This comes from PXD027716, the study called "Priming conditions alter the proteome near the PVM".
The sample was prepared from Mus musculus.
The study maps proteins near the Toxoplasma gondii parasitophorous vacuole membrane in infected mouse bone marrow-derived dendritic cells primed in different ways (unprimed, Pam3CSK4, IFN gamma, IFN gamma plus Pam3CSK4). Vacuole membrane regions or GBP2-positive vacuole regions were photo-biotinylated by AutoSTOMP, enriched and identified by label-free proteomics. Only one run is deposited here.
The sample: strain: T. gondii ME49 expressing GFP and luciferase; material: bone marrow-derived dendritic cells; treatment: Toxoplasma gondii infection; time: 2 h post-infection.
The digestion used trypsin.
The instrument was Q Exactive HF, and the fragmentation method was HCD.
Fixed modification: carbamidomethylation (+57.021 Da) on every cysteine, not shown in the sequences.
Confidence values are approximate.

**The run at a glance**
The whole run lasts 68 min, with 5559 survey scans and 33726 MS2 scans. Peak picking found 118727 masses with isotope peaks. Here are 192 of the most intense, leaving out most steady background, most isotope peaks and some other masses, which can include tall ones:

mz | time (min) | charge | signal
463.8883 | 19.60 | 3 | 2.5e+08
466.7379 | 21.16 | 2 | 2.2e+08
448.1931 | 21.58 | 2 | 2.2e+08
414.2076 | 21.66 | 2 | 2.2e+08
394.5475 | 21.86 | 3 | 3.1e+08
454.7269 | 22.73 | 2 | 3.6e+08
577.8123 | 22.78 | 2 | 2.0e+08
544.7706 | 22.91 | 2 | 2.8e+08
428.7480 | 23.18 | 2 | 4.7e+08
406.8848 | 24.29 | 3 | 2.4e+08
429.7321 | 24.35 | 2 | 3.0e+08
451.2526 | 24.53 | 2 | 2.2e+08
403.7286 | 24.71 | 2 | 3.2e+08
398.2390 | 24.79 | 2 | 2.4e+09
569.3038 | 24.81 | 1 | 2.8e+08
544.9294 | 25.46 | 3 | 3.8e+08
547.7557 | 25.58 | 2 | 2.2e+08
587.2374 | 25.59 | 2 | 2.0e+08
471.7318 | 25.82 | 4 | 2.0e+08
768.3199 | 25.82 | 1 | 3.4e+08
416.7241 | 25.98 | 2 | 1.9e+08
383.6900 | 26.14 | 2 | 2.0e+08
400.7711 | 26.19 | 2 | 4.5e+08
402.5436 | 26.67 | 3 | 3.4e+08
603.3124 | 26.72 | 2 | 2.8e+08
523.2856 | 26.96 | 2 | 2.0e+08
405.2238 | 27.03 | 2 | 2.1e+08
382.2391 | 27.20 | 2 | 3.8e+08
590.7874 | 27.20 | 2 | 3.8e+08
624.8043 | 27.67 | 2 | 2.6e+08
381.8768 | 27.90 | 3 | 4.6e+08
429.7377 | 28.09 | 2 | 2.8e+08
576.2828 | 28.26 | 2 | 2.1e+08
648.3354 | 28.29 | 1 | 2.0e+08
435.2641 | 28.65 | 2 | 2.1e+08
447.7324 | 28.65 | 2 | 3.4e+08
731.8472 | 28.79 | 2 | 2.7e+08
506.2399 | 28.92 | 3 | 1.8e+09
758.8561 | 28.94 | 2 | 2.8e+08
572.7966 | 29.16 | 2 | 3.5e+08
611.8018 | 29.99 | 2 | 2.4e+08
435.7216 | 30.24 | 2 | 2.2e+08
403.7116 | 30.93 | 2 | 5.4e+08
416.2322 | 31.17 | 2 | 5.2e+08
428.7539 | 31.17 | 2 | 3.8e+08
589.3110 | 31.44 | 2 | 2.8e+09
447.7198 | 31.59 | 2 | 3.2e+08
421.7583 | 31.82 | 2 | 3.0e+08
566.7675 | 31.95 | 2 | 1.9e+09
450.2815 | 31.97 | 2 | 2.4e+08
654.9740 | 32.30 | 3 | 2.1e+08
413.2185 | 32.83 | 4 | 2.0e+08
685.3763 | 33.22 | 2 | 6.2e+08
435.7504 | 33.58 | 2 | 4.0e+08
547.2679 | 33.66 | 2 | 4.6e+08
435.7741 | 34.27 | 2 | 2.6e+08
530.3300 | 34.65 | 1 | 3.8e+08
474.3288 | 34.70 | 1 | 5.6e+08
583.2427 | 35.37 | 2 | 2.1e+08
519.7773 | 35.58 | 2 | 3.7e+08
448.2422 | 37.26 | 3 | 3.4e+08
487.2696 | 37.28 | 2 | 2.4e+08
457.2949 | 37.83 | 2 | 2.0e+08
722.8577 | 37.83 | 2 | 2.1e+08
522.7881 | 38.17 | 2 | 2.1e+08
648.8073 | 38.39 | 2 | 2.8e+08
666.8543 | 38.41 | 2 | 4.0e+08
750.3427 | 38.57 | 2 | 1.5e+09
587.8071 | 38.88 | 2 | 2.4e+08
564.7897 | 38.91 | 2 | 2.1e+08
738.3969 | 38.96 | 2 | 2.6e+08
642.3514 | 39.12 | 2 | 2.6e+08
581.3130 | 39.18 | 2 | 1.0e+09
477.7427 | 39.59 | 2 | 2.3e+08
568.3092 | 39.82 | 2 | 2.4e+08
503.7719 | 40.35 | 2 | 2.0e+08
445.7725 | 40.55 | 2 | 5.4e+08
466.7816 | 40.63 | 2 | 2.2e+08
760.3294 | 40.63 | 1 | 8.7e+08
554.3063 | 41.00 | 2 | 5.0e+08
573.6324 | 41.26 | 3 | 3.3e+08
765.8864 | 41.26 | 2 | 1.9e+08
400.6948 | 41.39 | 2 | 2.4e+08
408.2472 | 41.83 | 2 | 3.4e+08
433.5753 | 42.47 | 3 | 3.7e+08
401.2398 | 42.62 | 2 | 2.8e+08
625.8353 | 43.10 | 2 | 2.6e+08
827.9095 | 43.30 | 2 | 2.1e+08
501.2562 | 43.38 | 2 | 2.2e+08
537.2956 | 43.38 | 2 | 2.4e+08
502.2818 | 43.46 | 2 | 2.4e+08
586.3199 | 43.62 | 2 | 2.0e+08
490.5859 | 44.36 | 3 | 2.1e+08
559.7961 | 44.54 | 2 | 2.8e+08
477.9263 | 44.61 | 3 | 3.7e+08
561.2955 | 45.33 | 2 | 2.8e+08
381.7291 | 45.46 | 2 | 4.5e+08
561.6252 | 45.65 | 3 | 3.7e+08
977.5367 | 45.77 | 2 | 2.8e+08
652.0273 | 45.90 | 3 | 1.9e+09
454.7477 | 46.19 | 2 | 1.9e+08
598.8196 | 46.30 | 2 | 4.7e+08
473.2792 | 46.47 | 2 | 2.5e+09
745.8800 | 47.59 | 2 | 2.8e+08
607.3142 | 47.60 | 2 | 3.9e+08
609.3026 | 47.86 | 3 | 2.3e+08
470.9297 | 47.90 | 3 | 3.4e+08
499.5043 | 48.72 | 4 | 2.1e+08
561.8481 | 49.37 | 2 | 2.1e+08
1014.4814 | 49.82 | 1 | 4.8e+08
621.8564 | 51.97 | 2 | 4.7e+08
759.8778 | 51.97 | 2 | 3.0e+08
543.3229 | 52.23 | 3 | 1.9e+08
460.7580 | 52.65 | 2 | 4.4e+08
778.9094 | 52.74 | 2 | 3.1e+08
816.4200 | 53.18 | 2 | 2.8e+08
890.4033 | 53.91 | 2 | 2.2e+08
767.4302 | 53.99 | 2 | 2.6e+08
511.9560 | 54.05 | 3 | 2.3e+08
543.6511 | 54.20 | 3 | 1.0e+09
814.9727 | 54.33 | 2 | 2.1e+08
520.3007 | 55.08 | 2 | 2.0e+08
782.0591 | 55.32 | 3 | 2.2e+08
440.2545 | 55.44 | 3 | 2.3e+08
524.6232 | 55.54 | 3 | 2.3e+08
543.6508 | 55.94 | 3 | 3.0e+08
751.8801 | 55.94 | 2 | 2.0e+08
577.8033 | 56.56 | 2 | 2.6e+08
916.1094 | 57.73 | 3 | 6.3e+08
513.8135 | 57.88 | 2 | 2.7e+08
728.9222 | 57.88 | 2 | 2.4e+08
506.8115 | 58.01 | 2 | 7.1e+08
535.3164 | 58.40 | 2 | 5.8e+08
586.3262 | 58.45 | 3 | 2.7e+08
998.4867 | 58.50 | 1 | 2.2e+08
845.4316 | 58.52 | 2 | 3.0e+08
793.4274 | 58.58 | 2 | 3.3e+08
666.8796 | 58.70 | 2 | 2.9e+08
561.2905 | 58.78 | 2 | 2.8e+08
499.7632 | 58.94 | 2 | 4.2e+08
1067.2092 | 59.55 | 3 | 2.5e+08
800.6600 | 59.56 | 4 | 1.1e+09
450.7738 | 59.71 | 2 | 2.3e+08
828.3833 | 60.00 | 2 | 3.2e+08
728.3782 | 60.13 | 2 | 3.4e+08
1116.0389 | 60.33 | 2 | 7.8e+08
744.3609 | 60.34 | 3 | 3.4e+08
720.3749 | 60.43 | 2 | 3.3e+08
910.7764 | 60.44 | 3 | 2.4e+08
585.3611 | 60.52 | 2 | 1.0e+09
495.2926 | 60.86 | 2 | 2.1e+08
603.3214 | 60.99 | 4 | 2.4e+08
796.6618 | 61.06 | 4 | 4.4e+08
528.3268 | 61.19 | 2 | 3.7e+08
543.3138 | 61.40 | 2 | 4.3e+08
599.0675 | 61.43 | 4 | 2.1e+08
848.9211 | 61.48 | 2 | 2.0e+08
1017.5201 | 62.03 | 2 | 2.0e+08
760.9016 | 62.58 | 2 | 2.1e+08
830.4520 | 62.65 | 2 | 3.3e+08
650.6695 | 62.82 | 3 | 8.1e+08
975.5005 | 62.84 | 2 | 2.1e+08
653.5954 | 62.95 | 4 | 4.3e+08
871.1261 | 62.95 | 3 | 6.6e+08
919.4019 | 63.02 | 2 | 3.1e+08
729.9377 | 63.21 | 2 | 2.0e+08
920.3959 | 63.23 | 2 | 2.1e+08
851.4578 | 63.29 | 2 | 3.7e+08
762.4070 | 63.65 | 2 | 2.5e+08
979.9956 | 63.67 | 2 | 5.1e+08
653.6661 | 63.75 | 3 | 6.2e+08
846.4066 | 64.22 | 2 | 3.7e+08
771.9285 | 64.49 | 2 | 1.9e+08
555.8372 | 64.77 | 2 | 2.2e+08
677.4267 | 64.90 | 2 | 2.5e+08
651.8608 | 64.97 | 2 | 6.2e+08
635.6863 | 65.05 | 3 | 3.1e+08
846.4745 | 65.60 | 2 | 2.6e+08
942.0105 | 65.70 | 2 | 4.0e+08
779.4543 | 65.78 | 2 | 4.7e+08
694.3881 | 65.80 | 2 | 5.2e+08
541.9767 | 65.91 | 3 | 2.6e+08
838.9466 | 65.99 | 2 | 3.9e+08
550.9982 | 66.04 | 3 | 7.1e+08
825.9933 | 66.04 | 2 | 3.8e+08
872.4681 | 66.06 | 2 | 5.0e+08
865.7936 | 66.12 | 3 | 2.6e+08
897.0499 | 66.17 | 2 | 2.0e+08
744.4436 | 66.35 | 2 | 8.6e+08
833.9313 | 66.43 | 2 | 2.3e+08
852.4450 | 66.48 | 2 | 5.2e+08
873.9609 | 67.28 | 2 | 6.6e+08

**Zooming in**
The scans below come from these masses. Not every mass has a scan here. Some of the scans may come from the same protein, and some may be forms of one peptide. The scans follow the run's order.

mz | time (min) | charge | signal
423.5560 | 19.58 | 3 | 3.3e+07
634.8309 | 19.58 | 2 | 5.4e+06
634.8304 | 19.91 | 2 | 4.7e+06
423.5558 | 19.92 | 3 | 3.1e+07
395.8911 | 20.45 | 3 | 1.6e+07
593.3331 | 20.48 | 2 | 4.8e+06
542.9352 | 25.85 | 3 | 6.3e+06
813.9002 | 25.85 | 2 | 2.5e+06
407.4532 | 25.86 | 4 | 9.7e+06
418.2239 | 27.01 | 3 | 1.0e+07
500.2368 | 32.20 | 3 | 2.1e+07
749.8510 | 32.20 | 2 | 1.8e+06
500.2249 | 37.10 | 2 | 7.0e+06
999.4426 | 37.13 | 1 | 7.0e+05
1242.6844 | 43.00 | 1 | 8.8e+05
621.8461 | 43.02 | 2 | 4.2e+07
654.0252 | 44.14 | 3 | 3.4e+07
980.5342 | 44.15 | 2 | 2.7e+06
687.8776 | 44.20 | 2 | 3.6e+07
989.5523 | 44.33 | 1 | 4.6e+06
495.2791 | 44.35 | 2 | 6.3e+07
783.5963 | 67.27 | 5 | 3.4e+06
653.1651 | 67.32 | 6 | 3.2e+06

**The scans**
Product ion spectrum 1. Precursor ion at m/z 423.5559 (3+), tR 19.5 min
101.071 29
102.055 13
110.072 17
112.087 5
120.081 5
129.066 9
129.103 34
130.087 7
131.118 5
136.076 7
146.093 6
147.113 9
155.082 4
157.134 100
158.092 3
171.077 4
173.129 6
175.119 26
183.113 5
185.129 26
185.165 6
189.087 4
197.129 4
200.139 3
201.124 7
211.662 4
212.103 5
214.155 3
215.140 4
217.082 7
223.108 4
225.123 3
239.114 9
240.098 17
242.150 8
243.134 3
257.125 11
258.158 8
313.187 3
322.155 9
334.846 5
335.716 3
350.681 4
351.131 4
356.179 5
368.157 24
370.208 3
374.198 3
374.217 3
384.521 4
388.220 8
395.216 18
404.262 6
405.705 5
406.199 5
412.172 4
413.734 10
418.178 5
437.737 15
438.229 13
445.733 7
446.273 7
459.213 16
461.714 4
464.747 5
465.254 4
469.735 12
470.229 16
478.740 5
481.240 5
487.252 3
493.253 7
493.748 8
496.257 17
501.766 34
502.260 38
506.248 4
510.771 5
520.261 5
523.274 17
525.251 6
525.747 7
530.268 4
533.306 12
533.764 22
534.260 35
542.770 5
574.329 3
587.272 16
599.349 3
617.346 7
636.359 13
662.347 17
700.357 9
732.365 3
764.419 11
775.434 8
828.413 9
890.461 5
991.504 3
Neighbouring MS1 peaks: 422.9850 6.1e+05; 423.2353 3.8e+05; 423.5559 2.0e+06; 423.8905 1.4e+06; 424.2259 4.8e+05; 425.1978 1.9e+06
Putative IDs:
1. ALQQQLQHM[+15.9949]R [almost certain, 99%]
Protein: Guanylate-binding protein 5 (Gbp5, Q8CFB4)
Ion assignments: 101.071 -> Q immonium | 110.072 -> H immonium | 112.087 -> R-NH3 immonium | 157.134 -> a2 | 158.092 -> y1-NH3 | 175.119 -> y1 | 185.129 -> b2 | 258.158 -> y2-CH4SO | 313.187 -> b3 | 322.155 -> y2 | 350.681 -> y5²⁺ | 370.208 -> internal LQQ | 395.216 -> y3-CH4SO | 406.199 -> y6-NH3²⁺ | 459.213 -> y3 | 465.254 -> b8-H2O²⁺ | 470.229 -> y7-NH3²⁺ | 478.740 -> y7²⁺ | 510.771 -> y8-CH4SO²⁺ | 523.274 -> y4-CH4SO | 534.260 -> y8-NH3²⁺ | 542.770 -> y8²⁺ | 587.272 -> y4 | 636.359 -> y5-CH4SO | 700.357 -> y5 | 764.419 -> y6-CH4SO | 828.413 -> y6

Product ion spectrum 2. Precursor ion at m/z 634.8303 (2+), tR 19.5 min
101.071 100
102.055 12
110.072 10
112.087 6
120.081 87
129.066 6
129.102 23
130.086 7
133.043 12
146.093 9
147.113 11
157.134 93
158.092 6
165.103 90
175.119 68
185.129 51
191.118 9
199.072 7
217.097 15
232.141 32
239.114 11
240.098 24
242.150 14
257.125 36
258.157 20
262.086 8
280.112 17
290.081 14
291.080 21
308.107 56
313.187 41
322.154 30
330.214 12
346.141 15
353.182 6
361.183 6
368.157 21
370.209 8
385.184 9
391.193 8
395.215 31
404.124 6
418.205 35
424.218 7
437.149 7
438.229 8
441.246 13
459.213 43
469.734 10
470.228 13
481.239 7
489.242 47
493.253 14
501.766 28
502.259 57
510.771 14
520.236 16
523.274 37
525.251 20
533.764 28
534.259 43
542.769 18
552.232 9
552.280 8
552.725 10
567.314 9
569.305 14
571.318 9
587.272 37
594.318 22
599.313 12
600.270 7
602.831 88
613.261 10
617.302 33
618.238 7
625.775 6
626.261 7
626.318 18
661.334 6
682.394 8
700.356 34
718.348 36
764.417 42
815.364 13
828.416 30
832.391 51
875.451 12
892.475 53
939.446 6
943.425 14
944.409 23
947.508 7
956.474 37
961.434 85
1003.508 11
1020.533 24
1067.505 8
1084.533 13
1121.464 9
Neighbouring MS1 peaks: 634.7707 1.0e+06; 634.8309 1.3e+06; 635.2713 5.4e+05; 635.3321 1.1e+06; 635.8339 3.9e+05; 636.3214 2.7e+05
The same neutral mass as scan 1, in a different charge state and at about the same time. The peaks in common include scan 1's b3, y1, y2, y3, y4, y5, y6 and y8²⁺.
Putative IDs:
1. ALQQQLQHM[+15.9949]R [almost certain, 99%]
Protein: Guanylate-binding protein 5 (Gbp5, Q8CFB4)
Ion assignments: 101.071 -> Q immonium | 110.072 -> H immonium | 112.087 -> R-NH3 immonium | 157.134 -> a2 | 158.092 -> y1-NH3 | 175.119 -> y1 | 185.129 -> b2 | 258.157 -> y2-CH4SO | 313.187 -> b3 | 322.154 -> y2 | 370.209 -> internal LQQ | 385.184 -> internal QQQ | 395.215 -> y3-CH4SO | 424.218 -> b4-NH3 | 441.246 -> b4 | 459.213 -> y3 | 470.228 -> y7-NH3²⁺ | 510.771 -> y8-CH4SO²⁺ | 523.274 -> y4-CH4SO | 534.259 -> y8-NH3²⁺ | 542.769 -> y8²⁺ | 552.280 -> b5-NH3 | 567.314 -> y9-CH4SO²⁺ | 569.305 -> b5 | 587.272 -> y4 | 599.313 -> y9²⁺ | 602.831 -> parent-CH4SO²⁺ | 626.318 -> parent-NH3²⁺ | 682.394 -> b6 | 700.356 -> y5 | 764.417 -> y6-CH4SO | 828.416 -> y6 | 892.475 -> y7-CH4SO | 939.446 -> y7-NH3 | 947.508 -> b8 | 956.474 -> y7 | 1020.533 -> y8-CH4SO | 1067.505 -> y8-NH3 | 1084.533 -> y8
Likely co-fragmented peptide: FCENTQAGEGR (2+), giving 232.141 -> y2 | 308.107 -> b2 | 361.183 -> y3 | 418.205 -> y4 | 437.149 -> b3 | 489.242 -> y5 | 617.302 -> y6 | 718.348 -> y7 | 832.391 -> y8 | 961.434 -> y9 | 1121.464 -> y10

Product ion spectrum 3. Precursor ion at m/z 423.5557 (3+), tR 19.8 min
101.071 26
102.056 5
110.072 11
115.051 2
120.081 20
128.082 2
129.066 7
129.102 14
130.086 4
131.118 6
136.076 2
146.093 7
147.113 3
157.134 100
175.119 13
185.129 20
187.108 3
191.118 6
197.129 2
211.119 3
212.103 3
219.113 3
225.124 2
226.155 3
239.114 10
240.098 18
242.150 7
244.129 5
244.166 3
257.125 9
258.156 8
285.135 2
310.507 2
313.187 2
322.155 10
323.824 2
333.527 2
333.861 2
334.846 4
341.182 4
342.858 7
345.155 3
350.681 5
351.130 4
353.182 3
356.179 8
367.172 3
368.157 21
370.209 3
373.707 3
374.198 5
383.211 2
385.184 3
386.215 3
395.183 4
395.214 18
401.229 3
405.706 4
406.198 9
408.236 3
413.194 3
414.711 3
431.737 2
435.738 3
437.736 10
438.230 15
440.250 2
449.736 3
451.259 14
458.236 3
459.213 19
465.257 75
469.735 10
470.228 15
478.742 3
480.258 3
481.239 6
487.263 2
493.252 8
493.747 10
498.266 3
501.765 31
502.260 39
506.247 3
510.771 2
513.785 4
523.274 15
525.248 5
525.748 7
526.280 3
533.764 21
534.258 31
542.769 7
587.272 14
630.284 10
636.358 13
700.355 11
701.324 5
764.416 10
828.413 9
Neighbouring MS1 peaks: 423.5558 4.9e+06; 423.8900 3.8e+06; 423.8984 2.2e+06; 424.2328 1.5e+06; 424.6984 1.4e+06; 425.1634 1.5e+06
Same precursor as scan 1 and at about the same time. The peaks in common include scan 1's y2, y3, y4, y5, y5²⁺, y6, y7²⁺ and y8²⁺.
Putative IDs:
1. ALQQQLQHM[+15.9949]R [almost certain, 99%]
Protein: Guanylate-binding protein 5 (Gbp5, Q8CFB4)
Ion assignments: 101.071 -> Q immonium | 110.072 -> H immonium | 157.134 -> a2 | 175.119 -> y1 | 185.129 -> b2 | 258.156 -> y2-CH4SO | 313.187 -> b3 | 322.155 -> y2 | 350.681 -> y5²⁺ | 370.209 -> internal LQQ | 385.184 -> internal QQQ | 395.214 -> y3-CH4SO | 406.198 -> y6-NH3²⁺ | 414.711 -> y6²⁺ | 459.213 -> y3 | 470.228 -> y7-NH3²⁺ | 478.742 -> y7²⁺ | 498.266 -> internal LQQQ | 510.771 -> y8-CH4SO²⁺ | 523.274 -> y4-CH4SO | 534.258 -> y8-NH3²⁺ | 542.769 -> y8²⁺ | 587.272 -> y4 | 636.358 -> y5-CH4SO | 700.355 -> y5 | 764.416 -> y6-CH4SO | 828.413 -> y6

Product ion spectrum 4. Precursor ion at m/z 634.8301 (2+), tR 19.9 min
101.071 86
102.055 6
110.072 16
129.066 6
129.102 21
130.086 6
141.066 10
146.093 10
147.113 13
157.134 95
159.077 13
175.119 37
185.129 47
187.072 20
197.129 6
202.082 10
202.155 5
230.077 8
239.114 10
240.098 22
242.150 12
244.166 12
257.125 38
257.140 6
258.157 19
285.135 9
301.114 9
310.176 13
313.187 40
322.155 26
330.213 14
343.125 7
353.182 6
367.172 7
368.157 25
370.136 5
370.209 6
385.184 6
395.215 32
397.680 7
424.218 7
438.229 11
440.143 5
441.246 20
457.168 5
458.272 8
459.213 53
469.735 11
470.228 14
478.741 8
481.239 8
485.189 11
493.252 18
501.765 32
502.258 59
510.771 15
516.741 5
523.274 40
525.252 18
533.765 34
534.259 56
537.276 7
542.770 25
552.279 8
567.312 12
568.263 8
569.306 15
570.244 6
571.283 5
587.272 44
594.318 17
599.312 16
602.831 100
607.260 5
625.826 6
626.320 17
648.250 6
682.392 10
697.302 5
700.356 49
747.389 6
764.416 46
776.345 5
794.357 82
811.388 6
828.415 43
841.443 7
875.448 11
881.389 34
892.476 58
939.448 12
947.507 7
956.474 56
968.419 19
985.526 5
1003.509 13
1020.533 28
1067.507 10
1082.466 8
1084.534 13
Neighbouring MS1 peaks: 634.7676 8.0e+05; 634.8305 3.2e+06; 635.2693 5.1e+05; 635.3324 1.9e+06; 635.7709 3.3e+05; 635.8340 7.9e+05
The same neutral mass as scan 1, at another charge and at about the same time. Recurring here: scan 1's y1, y2, y3, y4, y5, y6, y7²⁺ and y8²⁺.
Putative IDs:
1. ALQQQLQHM[+15.9949]R [almost certain, 99%]
Protein: Guanylate-binding protein 5 (Gbp5, Q8CFB4)
Ion assignments: 101.071 -> Q immonium | 110.072 -> H immonium | 157.134 -> a2 | 175.119 -> y1 | 185.129 -> b2 | 258.157 -> y2-CH4SO | 313.187 -> b3 | 322.155 -> y2 | 370.209 -> internal LQQ | 385.184 -> internal QQQ | 395.215 -> y3-CH4SO | 424.218 -> b4-NH3 | 441.246 -> b4 | 459.213 -> y3 | 470.228 -> y7-NH3²⁺ | 478.741 -> y7²⁺ | 510.771 -> y8-CH4SO²⁺ | 523.274 -> y4-CH4SO | 534.259 -> y8-NH3²⁺ | 542.770 -> y8²⁺ | 552.279 -> b5-NH3 | 567.312 -> y9-CH4SO²⁺ | 569.306 -> b5 | 570.244 -> y4-NH3 | 587.272 -> y4 | 599.312 -> y9²⁺ | 602.831 -> parent-CH4SO²⁺ | 625.826 -> parent-H2O²⁺ | 626.320 -> parent-NH3²⁺ | 682.392 -> b6 | 700.356 -> y5 | 764.416 -> y6-CH4SO | 811.388 -> y6-NH3 | 828.415 -> y6 | 892.476 -> y7-CH4SO | 939.448 -> y7-NH3 | 947.507 -> b8 | 956.474 -> y7 | 1020.533 -> y8-CH4SO | 1067.507 -> y8-NH3 | 1084.534 -> y8
Likely co-fragmented peptide: ADNSSPEEEYK (2+), giving 147.113 -> y1 | 187.072 -> b2 | 301.114 -> b3 | 310.176 -> y2 | 568.263 -> y4 | 697.302 -> y5 | 794.357 -> y6 | 881.389 -> y7 | 968.419 -> y8 | 1082.466 -> y9

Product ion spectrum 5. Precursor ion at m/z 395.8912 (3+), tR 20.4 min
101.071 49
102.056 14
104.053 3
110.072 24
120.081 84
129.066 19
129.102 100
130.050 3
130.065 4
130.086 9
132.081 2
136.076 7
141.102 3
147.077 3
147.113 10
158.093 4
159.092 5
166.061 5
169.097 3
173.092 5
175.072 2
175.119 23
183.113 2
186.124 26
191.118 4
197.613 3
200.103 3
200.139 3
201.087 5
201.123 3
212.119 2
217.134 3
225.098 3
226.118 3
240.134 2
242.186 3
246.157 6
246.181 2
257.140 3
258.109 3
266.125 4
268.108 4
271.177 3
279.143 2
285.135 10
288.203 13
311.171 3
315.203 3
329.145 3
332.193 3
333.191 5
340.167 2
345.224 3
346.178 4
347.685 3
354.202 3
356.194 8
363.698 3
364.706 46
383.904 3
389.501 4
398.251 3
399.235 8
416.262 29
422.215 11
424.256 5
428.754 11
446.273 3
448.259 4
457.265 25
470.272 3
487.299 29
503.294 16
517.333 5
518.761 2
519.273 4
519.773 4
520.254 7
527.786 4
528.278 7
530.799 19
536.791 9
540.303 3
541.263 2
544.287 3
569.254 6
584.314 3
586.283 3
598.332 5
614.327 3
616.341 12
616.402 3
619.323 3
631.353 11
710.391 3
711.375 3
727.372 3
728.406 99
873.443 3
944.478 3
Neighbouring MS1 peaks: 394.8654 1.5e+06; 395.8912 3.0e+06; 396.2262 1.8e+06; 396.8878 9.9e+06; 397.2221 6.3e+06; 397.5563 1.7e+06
Putative IDs:
1. IKAEQEAQLR [almost certain, 99%]
Protein: Guanylate-binding protein 5 (Gbp5, Q8CFB4)
Ion assignments: 101.071 -> Q immonium | 102.056 -> E immonium | 158.093 -> y1-NH3 | 175.119 -> y1 | 242.186 -> b2 | 271.177 -> y2-NH3 | 288.203 -> y2 | 363.698 -> y6-H2O²⁺ | 398.251 -> y3-H2O | 399.235 -> y3-NH3 | 416.262 -> y3 | 424.256 -> b4-H2O | 470.272 -> y4-NH3 | 487.299 -> y4 | 527.786 -> y9-H2O²⁺ | 528.278 -> y9-NH3²⁺ | 536.791 -> y9²⁺ | 598.332 -> y5-H2O | 616.341 -> y5 | 727.372 -> y6-NH3 | 873.443 -> y7 | 944.478 -> y8
Likely co-fragmented peptide: GAFGKPQGTVAR (3+), giving 129.066 -> b2 | 246.157 -> y2 | 345.224 -> y3 | 446.273 -> y4 | 503.294 -> y5 | 631.353 -> y6 | 728.406 -> y7

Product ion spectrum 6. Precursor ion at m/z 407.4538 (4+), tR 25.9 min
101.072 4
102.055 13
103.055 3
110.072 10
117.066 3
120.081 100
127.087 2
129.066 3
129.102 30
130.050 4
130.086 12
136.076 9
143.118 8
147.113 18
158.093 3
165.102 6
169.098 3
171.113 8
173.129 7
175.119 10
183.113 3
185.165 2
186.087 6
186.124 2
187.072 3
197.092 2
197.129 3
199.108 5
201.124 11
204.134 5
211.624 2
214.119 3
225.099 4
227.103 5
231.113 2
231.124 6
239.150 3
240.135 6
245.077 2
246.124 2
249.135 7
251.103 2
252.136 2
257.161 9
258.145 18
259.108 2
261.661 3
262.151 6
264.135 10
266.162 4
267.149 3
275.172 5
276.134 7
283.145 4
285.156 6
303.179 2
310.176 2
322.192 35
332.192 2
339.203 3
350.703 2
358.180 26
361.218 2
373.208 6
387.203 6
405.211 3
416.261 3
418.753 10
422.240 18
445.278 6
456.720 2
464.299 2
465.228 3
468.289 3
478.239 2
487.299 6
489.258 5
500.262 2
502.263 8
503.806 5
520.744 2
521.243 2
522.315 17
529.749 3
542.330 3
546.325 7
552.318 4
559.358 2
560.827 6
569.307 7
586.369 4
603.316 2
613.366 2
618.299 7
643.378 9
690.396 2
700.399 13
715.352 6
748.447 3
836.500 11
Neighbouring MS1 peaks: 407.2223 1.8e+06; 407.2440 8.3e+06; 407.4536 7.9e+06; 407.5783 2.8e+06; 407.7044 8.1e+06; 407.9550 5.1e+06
Putative IDs:
1. KHSFKDEGEFFQK [almost certain, 99%]
Protein: Guanylate-binding protein 5 (Gbp5, Q8CFB4)
Ion assignments: 101.072 -> Q immonium | 102.055 -> E immonium | 110.072 -> H immonium | 120.081 -> F immonium | 129.102 -> y1-H2O | 130.086 -> y1-NH3 | 147.113 -> y1 | 211.624 -> y3²⁺ | 249.135 -> b2-NH3 | 257.161 -> y2-H2O | 258.145 -> y2-NH3 | 266.162 -> b2 | 275.172 -> y2 | 285.156 -> y4²⁺ | 405.211 -> y3-NH3 | 422.240 -> y3 | 465.228 -> b8²⁺ | 500.262 -> b4 | 520.744 -> b9-H2O²⁺ | 521.243 -> b9-H2O²⁺ 13C | 529.749 -> b9²⁺ | 569.307 -> y4

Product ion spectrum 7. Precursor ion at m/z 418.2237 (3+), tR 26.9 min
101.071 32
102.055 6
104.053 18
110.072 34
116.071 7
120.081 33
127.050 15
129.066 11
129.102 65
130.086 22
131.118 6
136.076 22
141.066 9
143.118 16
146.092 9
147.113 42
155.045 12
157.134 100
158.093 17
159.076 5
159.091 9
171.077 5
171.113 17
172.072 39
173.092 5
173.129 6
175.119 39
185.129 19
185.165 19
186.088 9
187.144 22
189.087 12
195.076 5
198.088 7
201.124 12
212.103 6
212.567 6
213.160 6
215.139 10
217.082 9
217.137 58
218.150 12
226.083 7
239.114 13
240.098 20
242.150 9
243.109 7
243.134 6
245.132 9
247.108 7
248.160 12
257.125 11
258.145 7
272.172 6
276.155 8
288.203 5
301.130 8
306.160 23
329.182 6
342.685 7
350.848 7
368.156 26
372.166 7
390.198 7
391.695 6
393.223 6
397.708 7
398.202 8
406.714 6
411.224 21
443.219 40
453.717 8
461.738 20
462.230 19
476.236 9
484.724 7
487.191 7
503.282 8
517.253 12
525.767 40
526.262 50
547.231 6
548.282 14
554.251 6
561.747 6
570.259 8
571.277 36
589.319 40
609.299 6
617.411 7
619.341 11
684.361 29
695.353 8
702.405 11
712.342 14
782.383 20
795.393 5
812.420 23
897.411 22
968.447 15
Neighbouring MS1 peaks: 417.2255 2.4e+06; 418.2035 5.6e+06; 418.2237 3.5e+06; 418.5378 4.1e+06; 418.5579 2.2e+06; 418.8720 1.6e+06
Compared with scan 3, the neutral mass is about 16.00 Da lighter. Shared peaks include scan 3's b2 and y1. Moved by the same mass, divided by the ion's charge: scan 3's y2 to 306.160, y3 to 443.219, y4 to 571.277, y5 to 684.361, y5²⁺ to 342.685.
Putative IDs:
1. ALQQQLQHMR [almost certain, 99%]
Protein: Guanylate-binding protein 5 (Gbp5, Q8CFB4)
Ion assignments: 101.071 -> Q immonium | 104.053 -> M immonium | 110.072 -> H immonium | 157.134 -> a2 | 158.093 -> y1-NH3 | 175.119 -> y1 | 185.129 -> b2 | 306.160 -> y2 | 342.685 -> y5²⁺ | 398.202 -> y6-NH3²⁺ | 406.714 -> y6²⁺ | 443.219 -> y3 | 462.230 -> y7-NH3²⁺ | 526.262 -> y8-NH3²⁺ | 554.251 -> y4-NH3 | 571.277 -> y4 | 684.361 -> y5 | 795.393 -> y6-NH3 | 812.420 -> y6
Likely co-fragmented peptide: LGNADSFHYTK (3+), giving 147.113 -> y1 | 171.113 -> b2 | 248.160 -> y2 | 411.224 -> y3 | 548.282 -> y4 | 695.353 -> y5 | 782.383 -> y6 | 897.411 -> y7 | 968.447 -> y8

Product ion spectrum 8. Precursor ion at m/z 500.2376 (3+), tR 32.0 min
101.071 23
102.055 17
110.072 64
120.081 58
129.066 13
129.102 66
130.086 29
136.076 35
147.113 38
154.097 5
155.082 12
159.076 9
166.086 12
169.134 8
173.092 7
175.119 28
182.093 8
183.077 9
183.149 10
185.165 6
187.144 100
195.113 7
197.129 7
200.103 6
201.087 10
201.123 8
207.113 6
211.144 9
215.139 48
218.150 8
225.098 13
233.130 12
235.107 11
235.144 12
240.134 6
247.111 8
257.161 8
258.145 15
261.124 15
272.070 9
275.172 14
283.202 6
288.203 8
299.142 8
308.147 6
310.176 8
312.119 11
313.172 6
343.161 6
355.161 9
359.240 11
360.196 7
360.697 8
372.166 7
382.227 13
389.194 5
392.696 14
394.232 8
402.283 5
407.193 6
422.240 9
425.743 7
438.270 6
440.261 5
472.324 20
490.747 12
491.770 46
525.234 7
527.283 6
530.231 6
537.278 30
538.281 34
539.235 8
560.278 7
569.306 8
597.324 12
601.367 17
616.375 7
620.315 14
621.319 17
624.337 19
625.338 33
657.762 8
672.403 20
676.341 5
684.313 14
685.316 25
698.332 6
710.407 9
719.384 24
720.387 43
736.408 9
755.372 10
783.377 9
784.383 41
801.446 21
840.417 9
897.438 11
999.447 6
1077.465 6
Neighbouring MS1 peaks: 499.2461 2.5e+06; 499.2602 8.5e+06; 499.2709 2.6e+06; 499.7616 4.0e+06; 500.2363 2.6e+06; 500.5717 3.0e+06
Relative to scan 6, this peptide measures about 128.10 Da lighter. Shared peaks include that scan's y1, y2, y3 and y4. Shifted by that mass: scan 6's b4 to 372.166 (b3 here).
Putative IDs:
1. HSFKDEGEFFQK [almost certain, 99%]
Protein: Guanylate-binding protein 5 (Gbp5, Q8CFB4)
Ion assignments: 101.071 -> Q immonium | 102.055 -> E immonium | 110.072 -> H immonium | 120.081 -> F immonium | 129.102 -> y1-H2O | 130.086 -> y1-NH3 | 147.113 -> y1 | 225.098 -> b2 | 257.161 -> y2-H2O | 258.145 -> y2-NH3 | 275.172 -> y2 | 299.142 -> b5-H2O²⁺ | 308.147 -> b5²⁺ | 372.166 -> b3 | 422.240 -> y3 | 530.231 -> b9-H2O²⁺ | 539.235 -> b9²⁺ | 569.306 -> y4 | 755.372 -> y6 | 999.447 -> y8 | 1077.465 -> b9
Likely co-fragmented peptide: QAEAELALR (2+), giving 175.119 -> y1 | 200.103 -> b2 | 288.203 -> y2 | 359.240 -> y3 | 472.324 -> y4 | 601.367 -> y5 | 672.403 -> y6 | 801.446 -> y7

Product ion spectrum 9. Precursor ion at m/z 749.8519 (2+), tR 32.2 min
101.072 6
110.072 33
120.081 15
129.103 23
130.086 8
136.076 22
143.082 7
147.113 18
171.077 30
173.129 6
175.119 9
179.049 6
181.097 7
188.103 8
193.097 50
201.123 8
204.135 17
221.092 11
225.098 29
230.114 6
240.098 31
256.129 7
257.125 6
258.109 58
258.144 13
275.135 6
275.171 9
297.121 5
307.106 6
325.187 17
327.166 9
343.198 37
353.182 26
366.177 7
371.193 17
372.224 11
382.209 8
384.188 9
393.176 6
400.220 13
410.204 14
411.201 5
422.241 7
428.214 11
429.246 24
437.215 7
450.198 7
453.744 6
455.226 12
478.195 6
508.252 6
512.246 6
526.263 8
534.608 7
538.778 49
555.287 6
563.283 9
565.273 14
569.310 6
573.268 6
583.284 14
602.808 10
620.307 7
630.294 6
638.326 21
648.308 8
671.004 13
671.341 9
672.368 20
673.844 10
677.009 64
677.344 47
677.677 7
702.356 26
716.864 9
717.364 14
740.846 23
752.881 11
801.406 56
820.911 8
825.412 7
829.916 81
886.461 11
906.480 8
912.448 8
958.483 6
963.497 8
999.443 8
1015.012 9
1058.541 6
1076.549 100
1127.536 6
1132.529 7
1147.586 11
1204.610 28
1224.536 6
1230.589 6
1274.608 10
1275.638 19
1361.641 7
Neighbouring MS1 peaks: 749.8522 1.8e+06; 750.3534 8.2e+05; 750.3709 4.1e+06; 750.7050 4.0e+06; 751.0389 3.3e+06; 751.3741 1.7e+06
The same neutral mass as scan 8, at another charge and at about the same time. Recurring here: scan 8's b2, y1, y2, y3, y4 and y8.
Putative IDs:
1. HSFKDEGEFFQK [highly likely, 90%]
Protein: Guanylate-binding protein 5 (Gbp5, Q8CFB4)
Ion assignments: 101.072 -> Q immonium | 110.072 -> H immonium | 120.081 -> F immonium | 129.103 -> y1-H2O | 130.086 -> y1-NH3 | 147.113 -> y1 | 225.098 -> b2 | 258.144 -> y2-NH3 | 275.171 -> y2 | 422.241 -> y3 | 569.310 -> y4 | 740.846 -> parent-H2O²⁺ | 999.443 -> y8 | 1127.536 -> y9 | 1224.536 -> b10 | 1274.608 -> y10 | 1361.641 -> y11

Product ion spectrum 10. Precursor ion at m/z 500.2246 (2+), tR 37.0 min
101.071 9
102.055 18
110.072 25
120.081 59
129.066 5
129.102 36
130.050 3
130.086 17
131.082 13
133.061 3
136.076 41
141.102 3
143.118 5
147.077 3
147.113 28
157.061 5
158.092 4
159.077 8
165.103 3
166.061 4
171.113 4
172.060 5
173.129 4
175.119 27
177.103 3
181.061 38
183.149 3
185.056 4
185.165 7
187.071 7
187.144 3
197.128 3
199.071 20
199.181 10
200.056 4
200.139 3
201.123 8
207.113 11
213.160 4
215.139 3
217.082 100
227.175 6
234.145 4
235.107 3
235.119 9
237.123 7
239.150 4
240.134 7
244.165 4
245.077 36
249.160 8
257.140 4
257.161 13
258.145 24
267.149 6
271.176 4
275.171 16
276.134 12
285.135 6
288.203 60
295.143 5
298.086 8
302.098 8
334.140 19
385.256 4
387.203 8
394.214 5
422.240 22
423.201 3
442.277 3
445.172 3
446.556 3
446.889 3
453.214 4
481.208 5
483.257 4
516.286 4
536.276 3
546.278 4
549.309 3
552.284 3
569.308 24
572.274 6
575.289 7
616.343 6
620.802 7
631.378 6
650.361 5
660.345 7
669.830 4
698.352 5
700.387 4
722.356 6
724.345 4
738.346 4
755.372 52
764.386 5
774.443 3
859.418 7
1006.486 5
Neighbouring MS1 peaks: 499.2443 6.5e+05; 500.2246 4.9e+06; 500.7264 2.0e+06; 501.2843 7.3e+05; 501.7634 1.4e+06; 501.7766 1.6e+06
Against scan 9, the neutral mass is about 499.25 Da lighter. Recurring here: that scan's y1, y2, y3 and y4.
Putative IDs:
1. DEGEFFQK [almost certain, 99%]
Protein: Guanylate-binding protein 5 (Gbp5, Q8CFB4)
Ion assignments: 101.071 -> Q immonium | 102.055 -> E immonium | 120.081 -> F immonium | 129.102 -> y1-H2O | 130.086 -> y1-NH3 | 147.113 -> y1 | 217.082 -> a2 | 245.077 -> b2 | 257.161 -> y2-H2O | 258.145 -> y2-NH3 | 275.171 -> y2 | 302.098 -> b3 | 334.140 -> internal GEF | 422.240 -> y3 | 423.201 -> internal FFQ | 481.208 -> internal GEFF | 552.284 -> y4-NH3 | 569.308 -> y4 | 698.352 -> y5 | 738.346 -> y6-NH3 | 755.372 -> y6

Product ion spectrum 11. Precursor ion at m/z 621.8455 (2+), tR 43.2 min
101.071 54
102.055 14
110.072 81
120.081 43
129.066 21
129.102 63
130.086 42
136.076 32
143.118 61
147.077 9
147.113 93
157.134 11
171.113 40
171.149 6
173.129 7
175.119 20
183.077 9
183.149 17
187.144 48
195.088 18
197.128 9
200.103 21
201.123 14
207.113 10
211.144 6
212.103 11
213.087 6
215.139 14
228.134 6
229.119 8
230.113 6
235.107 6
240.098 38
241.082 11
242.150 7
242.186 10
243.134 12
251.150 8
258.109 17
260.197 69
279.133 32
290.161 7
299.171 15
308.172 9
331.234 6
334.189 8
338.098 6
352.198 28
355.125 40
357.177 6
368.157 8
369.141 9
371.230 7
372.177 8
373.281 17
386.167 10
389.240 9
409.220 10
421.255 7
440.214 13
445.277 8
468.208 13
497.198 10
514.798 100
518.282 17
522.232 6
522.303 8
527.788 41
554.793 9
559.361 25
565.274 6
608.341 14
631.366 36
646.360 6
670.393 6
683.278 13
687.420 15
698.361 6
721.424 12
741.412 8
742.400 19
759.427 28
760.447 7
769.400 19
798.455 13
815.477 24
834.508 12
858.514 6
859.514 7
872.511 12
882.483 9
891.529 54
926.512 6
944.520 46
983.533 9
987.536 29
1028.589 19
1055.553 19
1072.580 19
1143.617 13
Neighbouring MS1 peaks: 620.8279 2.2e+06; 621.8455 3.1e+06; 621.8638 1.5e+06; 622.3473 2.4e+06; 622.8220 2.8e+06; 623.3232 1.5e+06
Putative IDs:
1. VAQEQQWILK [almost certain, 99%]
Protein: Guanylate-binding protein 5 (Gbp5, Q8CFB4)
Ion assignments: 101.071 -> Q immonium | 102.055 -> E immonium | 129.102 -> y1-H2O | 130.086 -> y1-NH3 | 143.118 -> a2 | 147.113 -> y1 | 171.113 -> b2 | 242.186 -> y2-H2O | 260.197 -> y2 | 299.171 -> b3 | 368.157 -> internal QEQ-H2O | 373.281 -> y3 | 386.167 -> internal QEQ | 527.788 -> y8-H2O²⁺ | 559.361 -> y4 | 670.393 -> y5-NH3 | 687.420 -> y5 | 798.455 -> y6-NH3 | 815.477 -> y6 | 926.512 -> y7-H2O | 944.520 -> y7 | 1055.553 -> y8-NH3 | 1072.580 -> y8 | 1143.617 -> y9
Likely co-fragmented peptide: EQDLQLEELK (2+), giving 258.109 -> b2 | 389.240 -> y3 | 518.282 -> y4 | 631.366 -> y5 | 759.427 -> y6 | 872.511 -> y7 | 987.536 -> y8

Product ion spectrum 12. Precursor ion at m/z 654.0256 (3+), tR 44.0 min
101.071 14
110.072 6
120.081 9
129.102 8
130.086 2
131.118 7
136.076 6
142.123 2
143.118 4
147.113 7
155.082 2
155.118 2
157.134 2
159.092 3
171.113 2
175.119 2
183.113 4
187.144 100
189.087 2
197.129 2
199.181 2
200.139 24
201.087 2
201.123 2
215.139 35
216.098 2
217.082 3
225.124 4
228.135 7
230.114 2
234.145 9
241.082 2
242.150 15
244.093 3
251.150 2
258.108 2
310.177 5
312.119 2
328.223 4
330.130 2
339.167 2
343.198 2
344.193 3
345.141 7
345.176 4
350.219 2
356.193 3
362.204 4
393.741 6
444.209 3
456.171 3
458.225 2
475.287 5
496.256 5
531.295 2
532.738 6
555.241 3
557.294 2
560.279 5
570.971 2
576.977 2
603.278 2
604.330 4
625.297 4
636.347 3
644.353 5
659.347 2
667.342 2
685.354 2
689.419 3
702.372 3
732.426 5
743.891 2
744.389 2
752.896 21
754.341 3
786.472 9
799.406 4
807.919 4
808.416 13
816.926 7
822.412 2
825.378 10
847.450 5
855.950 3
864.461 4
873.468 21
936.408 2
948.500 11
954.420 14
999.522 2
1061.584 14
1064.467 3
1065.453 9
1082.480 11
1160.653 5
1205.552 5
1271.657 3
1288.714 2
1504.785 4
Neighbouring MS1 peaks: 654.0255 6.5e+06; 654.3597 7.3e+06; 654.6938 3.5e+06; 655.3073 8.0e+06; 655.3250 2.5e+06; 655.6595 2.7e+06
Putative IDs:
1. TILQTDQVLTDKEIQSK [almost certain, 99%]
Protein: Guanylate-binding protein 5 (Gbp5, Q8CFB4)
Ion assignments: 101.071 -> Q immonium | 129.102 -> y1-H2O | 130.086 -> y1-NH3 | 147.113 -> y1 | 187.144 -> a2 | 189.087 -> internal TD-CO | 197.129 -> b2-H2O | 200.139 -> internal QV-CO | 215.139 -> b2 | 216.098 -> internal QS | 217.082 -> internal TD | 228.135 -> internal QV | 230.114 -> internal QT | 234.145 -> y2 | 242.150 -> internal LQ | 244.093 -> internal DQ | 328.223 -> b3 | 343.198 -> internal LQT | 344.193 -> y3-H2O | 345.141 -> internal QTD | 345.176 -> y3-NH3 | 362.204 -> y3 | 444.209 -> internal TDQV | 458.225 -> internal LQTD | 475.287 -> y4 | 531.295 -> y9²⁺ | 604.330 -> y5 | 636.347 -> y11-NH3²⁺ | 702.372 -> y12²⁺ | 732.426 -> y6 | 743.891 -> y13-H2O²⁺ | 744.389 -> y13-NH3²⁺ | 752.896 -> y13²⁺ | 807.919 -> y14-H2O²⁺ | 808.416 -> y14-NH3²⁺ | 816.926 -> y14²⁺ | 847.450 -> y7 | 864.461 -> y15-H2O²⁺ | 873.468 -> y15²⁺ | 948.500 -> y8 | 1061.584 -> y9 | 1160.653 -> y10 | 1288.714 -> y11 | 1504.785 -> y13

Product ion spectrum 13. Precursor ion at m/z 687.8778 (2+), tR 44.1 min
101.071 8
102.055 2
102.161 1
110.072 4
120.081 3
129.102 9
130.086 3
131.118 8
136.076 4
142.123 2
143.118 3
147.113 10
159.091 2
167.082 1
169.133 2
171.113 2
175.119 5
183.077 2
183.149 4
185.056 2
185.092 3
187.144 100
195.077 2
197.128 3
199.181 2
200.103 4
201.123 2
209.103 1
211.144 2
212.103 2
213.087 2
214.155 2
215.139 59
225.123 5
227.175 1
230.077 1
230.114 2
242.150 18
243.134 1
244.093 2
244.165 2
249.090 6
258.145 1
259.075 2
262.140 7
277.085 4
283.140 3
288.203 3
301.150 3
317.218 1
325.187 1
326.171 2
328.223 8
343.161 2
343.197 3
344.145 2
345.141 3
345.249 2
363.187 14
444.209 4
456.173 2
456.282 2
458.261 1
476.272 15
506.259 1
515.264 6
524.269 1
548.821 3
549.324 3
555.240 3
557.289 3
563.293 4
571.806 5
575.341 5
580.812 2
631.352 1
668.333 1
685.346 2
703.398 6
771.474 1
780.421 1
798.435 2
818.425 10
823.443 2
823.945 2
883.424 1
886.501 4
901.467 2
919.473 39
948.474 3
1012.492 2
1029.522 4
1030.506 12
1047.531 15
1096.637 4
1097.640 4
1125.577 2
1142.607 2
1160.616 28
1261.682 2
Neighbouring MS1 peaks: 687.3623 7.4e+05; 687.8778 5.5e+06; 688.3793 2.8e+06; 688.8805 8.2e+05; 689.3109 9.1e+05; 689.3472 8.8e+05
Against scan 12, the neutral mass is about 585.31 Da lighter. The peaks in common include scan 12's b2, b3 and y1. Moved by the same mass: that scan's y7 to 262.140 (y2 here), y8 to 363.187 (y3 here), y9 to 476.272 (y4 here), y10 to 575.341 (y5 here), y11 to 703.398 (y6 here).
Putative IDs:
1. TILQTDQVLTDK [almost certain, 99%]
Protein: Guanylate-binding protein 5 (Gbp5, Q8CFB4)
Ion assignments: 101.071 -> Q immonium | 129.102 -> y1-H2O | 130.086 -> y1-NH3 | 147.113 -> y1 | 187.144 -> a2 | 197.128 -> b2-H2O | 199.181 -> internal IL-CO | 212.103 -> internal QT-H2O | 214.155 -> internal LQ-CO | 215.139 -> b2 | 227.175 -> internal IL | 230.114 -> internal QT | 242.150 -> internal LQ | 244.093 -> internal DQ | 262.140 -> y2 | 328.223 -> b3 | 343.161 -> internal DQV | 343.197 -> y6-H2O²⁺ | 345.141 -> internal QTD | 363.187 -> y3 | 444.209 -> internal TDQV | 456.282 -> b4 | 458.261 -> y4-H2O | 476.272 -> y4 | 515.264 -> y9-H2O²⁺ | 524.269 -> y9²⁺ | 571.806 -> y10-H2O²⁺ | 575.341 -> y5 | 580.812 -> y10²⁺ | 703.398 -> y6 | 818.425 -> y7 | 901.467 -> y8-H2O | 919.473 -> y8 | 1029.522 -> y9-H2O | 1030.506 -> y9-NH3 | 1047.531 -> y9 | 1142.607 -> y10-H2O | 1160.616 -> y10

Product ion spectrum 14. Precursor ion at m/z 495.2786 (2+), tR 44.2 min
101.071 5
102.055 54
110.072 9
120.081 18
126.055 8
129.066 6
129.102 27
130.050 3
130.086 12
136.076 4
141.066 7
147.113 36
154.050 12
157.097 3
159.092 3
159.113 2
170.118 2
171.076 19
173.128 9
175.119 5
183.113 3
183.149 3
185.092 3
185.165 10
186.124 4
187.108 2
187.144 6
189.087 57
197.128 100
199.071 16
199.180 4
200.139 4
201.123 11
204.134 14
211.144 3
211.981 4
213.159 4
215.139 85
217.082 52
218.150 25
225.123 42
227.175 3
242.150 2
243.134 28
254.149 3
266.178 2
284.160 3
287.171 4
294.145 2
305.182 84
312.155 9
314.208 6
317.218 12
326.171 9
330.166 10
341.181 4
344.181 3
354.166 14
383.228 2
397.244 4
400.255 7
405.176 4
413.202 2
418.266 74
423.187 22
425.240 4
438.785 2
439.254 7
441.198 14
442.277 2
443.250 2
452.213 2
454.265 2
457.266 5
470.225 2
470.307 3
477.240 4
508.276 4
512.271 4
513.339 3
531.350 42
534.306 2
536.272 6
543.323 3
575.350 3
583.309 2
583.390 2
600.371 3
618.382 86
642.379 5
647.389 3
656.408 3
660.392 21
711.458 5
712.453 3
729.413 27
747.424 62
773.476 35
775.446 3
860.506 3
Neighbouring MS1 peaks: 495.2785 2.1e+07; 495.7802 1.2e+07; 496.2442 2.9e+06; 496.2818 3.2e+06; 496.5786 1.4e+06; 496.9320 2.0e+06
Putative IDs:
1. ELESLLSAK [almost certain, 99%]
Protein: Guanylate-binding protein 5 (Gbp5, Q8CFB4)
Ion assignments: 102.055 -> a1 | 129.102 -> y1-H2O | 130.086 -> y1-NH3 | 147.113 -> y1 | 199.180 -> internal LL-CO | 200.139 -> y2-H2O | 201.123 -> y2-NH3 | 215.139 -> a2 | 218.150 -> y2 | 225.123 -> b2-H2O | 227.175 -> internal LL | 243.134 -> b2 | 266.178 -> y5²⁺ | 287.171 -> y3-H2O | 305.182 -> y3 | 314.208 -> internal SLL | 344.181 -> a3 | 354.166 -> b3-H2O | 400.255 -> y4-H2O | 418.266 -> y4 | 441.198 -> b4-H2O | 443.250 -> internal LESL | 513.339 -> y5-H2O | 531.350 -> y5 | 600.371 -> y6-H2O | 618.382 -> y6 | 729.413 -> y7-H2O | 747.424 -> y7 | 860.506 -> y8
Likely co-fragmented peptide: SELELTLGK (2+), giving 204.134 -> y2 | 217.082 -> b2 | 317.218 -> y3 | 330.166 -> b3 | 660.392 -> y6 | 773.476 -> y7

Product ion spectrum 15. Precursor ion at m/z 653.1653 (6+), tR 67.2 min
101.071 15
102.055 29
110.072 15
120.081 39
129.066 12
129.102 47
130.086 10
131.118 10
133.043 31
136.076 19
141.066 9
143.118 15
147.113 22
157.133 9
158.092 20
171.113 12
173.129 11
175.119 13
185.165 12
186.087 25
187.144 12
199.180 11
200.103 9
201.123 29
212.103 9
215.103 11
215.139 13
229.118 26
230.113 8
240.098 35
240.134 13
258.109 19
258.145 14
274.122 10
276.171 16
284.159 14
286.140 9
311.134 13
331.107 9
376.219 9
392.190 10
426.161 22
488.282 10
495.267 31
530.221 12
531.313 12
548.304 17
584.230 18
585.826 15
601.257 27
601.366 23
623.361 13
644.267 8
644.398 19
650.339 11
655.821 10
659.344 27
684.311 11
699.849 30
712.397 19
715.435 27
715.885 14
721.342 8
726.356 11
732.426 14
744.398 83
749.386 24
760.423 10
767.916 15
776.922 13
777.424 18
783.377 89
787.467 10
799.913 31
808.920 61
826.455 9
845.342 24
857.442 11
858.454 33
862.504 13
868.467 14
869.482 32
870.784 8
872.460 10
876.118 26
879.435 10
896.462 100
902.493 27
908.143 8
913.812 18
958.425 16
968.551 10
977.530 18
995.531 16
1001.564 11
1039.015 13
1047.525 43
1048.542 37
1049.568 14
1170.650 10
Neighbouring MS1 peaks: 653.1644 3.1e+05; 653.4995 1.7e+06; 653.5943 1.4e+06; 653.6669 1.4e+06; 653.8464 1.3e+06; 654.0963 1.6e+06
Putative IDs:
1. NADASAALCSTLLGSIFKPLEQEVAQEFYHKPGGHK [highly likely, 90%]
Protein: Guanylate-binding protein 5 (Gbp5, Q8CFB4)
Ion assignments: 101.071 -> Q immonium | 102.055 -> E immonium | 110.072 -> H immonium | 120.081 -> F immonium | 129.102 -> y1-H2O | 130.086 -> y1-NH3 | 133.043 -> C(cam) immonium | 136.076 -> Y immonium | 147.113 -> y1 | 158.092 -> a2 | 186.087 -> b2 | 212.103 -> internal PGG | 230.113 -> internal ASA | 240.134 -> internal LGS-H2O | 258.109 -> internal ADA | 258.145 -> internal LGS | 495.267 -> y5 | 530.221 -> b6 | 584.230 -> b7-NH3 | 601.257 -> b7 | 623.361 -> y6 | 655.821 -> y11-NH3²⁺ | 699.849 -> y12²⁺ | 749.386 -> y13²⁺ | 760.423 -> y7 | 876.118 -> y23³⁺ | 913.812 -> y24³⁺ | 1039.015 -> y18-NH3²⁺ | 1047.525 -> y18²⁺
Likely co-fragmented peptide: VIHDNFGIVEGLM[+15.9949]TTVHAITATQK (4+), giving 376.219 -> y3 | 548.304 -> y5 | 726.356 -> b6 | 732.426 -> y7 | 783.377 -> b7 | 869.482 -> y8 | 896.462 -> b8 | 968.551 -> y9 | 995.531 -> b9 | 1170.650 -> y11

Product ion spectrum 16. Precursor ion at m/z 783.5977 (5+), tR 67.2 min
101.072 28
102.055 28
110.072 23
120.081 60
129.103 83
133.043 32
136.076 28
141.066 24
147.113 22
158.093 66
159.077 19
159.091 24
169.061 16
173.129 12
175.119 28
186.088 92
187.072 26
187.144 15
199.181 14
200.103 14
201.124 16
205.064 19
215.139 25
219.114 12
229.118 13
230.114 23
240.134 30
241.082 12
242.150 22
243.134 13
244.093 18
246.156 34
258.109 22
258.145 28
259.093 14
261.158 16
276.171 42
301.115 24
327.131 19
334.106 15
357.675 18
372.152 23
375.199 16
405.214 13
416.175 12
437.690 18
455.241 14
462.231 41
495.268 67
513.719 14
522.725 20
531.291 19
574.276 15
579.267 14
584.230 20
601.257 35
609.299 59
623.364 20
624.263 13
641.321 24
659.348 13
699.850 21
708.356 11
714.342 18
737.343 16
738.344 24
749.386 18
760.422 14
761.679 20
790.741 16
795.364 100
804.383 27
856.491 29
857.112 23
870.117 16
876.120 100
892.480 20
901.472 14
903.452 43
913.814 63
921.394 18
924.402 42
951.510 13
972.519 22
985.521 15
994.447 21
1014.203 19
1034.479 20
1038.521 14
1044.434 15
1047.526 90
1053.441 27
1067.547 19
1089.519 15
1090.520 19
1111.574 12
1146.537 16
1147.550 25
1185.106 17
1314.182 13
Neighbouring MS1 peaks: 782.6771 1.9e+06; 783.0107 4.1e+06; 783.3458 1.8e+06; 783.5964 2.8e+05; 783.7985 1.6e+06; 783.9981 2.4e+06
The same neutral mass as scan 15, in a different charge state and at about the same time. The peaks in common include scan 15's y5, y6, y7, y12²⁺, y13²⁺, y18²⁺, y23³⁺ and y24³⁺.
Putative IDs:
1. NADASAALCSTLLGSIFKPLEQEVAQEFYHKPGGHK [almost certain, 99%]
Protein: Guanylate-binding protein 5 (Gbp5, Q8CFB4)
Ion assignments: 101.072 -> Q immonium | 102.055 -> E immonium | 110.072 -> H immonium | 120.081 -> F immonium | 129.103 -> y1-H2O | 133.043 -> C(cam) immonium | 136.076 -> Y immonium | 147.113 -> y1 | 158.093 -> a2 | 169.061 -> b2-NH3 | 186.088 -> b2 | 230.114 -> internal ASA | 240.134 -> internal LGS-H2O | 258.109 -> internal ADA | 258.145 -> internal LGS | 301.115 -> b3 | 372.152 -> b4 | 405.214 -> internal GSIF | 495.268 -> y5 | 584.230 -> b7-NH3 | 601.257 -> b7 | 623.364 -> y6 | 699.850 -> y12²⁺ | 714.342 -> b8 | 749.386 -> y13²⁺ | 760.422 -> y7 | 857.112 -> y22³⁺ | 876.120 -> y23³⁺ | 913.814 -> y24³⁺ | 951.510 -> y25³⁺ | 1014.203 -> y27³⁺ | 1038.521 -> y18-H2O²⁺ | 1044.434 -> b11-H2O | 1047.526 -> y18²⁺ | 1067.547 -> y28³⁺ | 1111.574 -> y19²⁺ | 1185.106 -> y20²⁺
Likely co-fragmented peptide: AFVHWYVGEGM[+15.9949]EEGEFSEAR (3+), giving 175.119 -> y1 | 219.114 -> b2 | 246.156 -> y2 | 375.199 -> y3 | 455.241 -> b4 | 462.231 -> y4 | 609.299 -> y5 | 641.321 -> b5 | 738.344 -> y6 | 795.364 -> y7 | 804.383 -> b6 | 903.452 -> b7 | 924.402 -> y8 | 1089.519 -> b9 | 1146.537 -> b10

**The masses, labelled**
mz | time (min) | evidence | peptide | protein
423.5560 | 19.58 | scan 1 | ALQQQLQHM[+15.9949]R | Gbp5
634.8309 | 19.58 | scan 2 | ALQQQLQHM[+15.9949]R | Gbp5
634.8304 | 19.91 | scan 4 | ALQQQLQHM[+15.9949]R | Gbp5
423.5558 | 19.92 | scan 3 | ALQQQLQHM[+15.9949]R | Gbp5
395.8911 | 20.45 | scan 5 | IKAEQEAQLR | Gbp5
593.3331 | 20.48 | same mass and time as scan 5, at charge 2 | IKAEQEAQLR | Gbp5
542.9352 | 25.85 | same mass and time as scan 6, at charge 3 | KHSFKDEGEFFQK | Gbp5
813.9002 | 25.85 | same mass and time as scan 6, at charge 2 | KHSFKDEGEFFQK | Gbp5
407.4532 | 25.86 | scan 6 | KHSFKDEGEFFQK | Gbp5
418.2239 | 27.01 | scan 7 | ALQQQLQHMR | Gbp5
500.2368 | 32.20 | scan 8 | HSFKDEGEFFQK | Gbp5
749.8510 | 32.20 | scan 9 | HSFKDEGEFFQK | Gbp5
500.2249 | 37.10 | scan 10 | DEGEFFQK | Gbp5
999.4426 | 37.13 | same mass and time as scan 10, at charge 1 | DEGEFFQK | Gbp5
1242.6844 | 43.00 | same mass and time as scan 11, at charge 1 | VAQEQQWILK | Gbp5
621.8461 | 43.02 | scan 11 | VAQEQQWILK | Gbp5
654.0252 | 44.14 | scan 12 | TILQTDQVLTDKEIQSK | Gbp5
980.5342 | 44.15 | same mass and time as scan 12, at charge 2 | TILQTDQVLTDKEIQSK | Gbp5
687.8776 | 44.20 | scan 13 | TILQTDQVLTDK | Gbp5
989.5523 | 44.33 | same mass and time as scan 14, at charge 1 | ELESLLSAK | Gbp5
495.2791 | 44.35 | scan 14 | ELESLLSAK | Gbp5
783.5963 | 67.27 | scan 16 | NADASAALCSTLLGSIFKPLEQEVAQEFYHKPGGHK | Gbp5
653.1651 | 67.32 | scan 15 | NADASAALCSTLLGSIFKPLEQEVAQEFYHKPGGHK | Gbp5

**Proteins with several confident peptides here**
- Scans 1, 2, 3, 4, 5, 6, 7, 8, 9, 10, 11, 12, 13, 14, 15 and 16: 10 peptides of Guanylate-binding protein 5 (Gbp5, Q8CFB4). These scans cover residues 369-390, 398-433, 473-489, 537-546 and 556-575 of its 590 residues.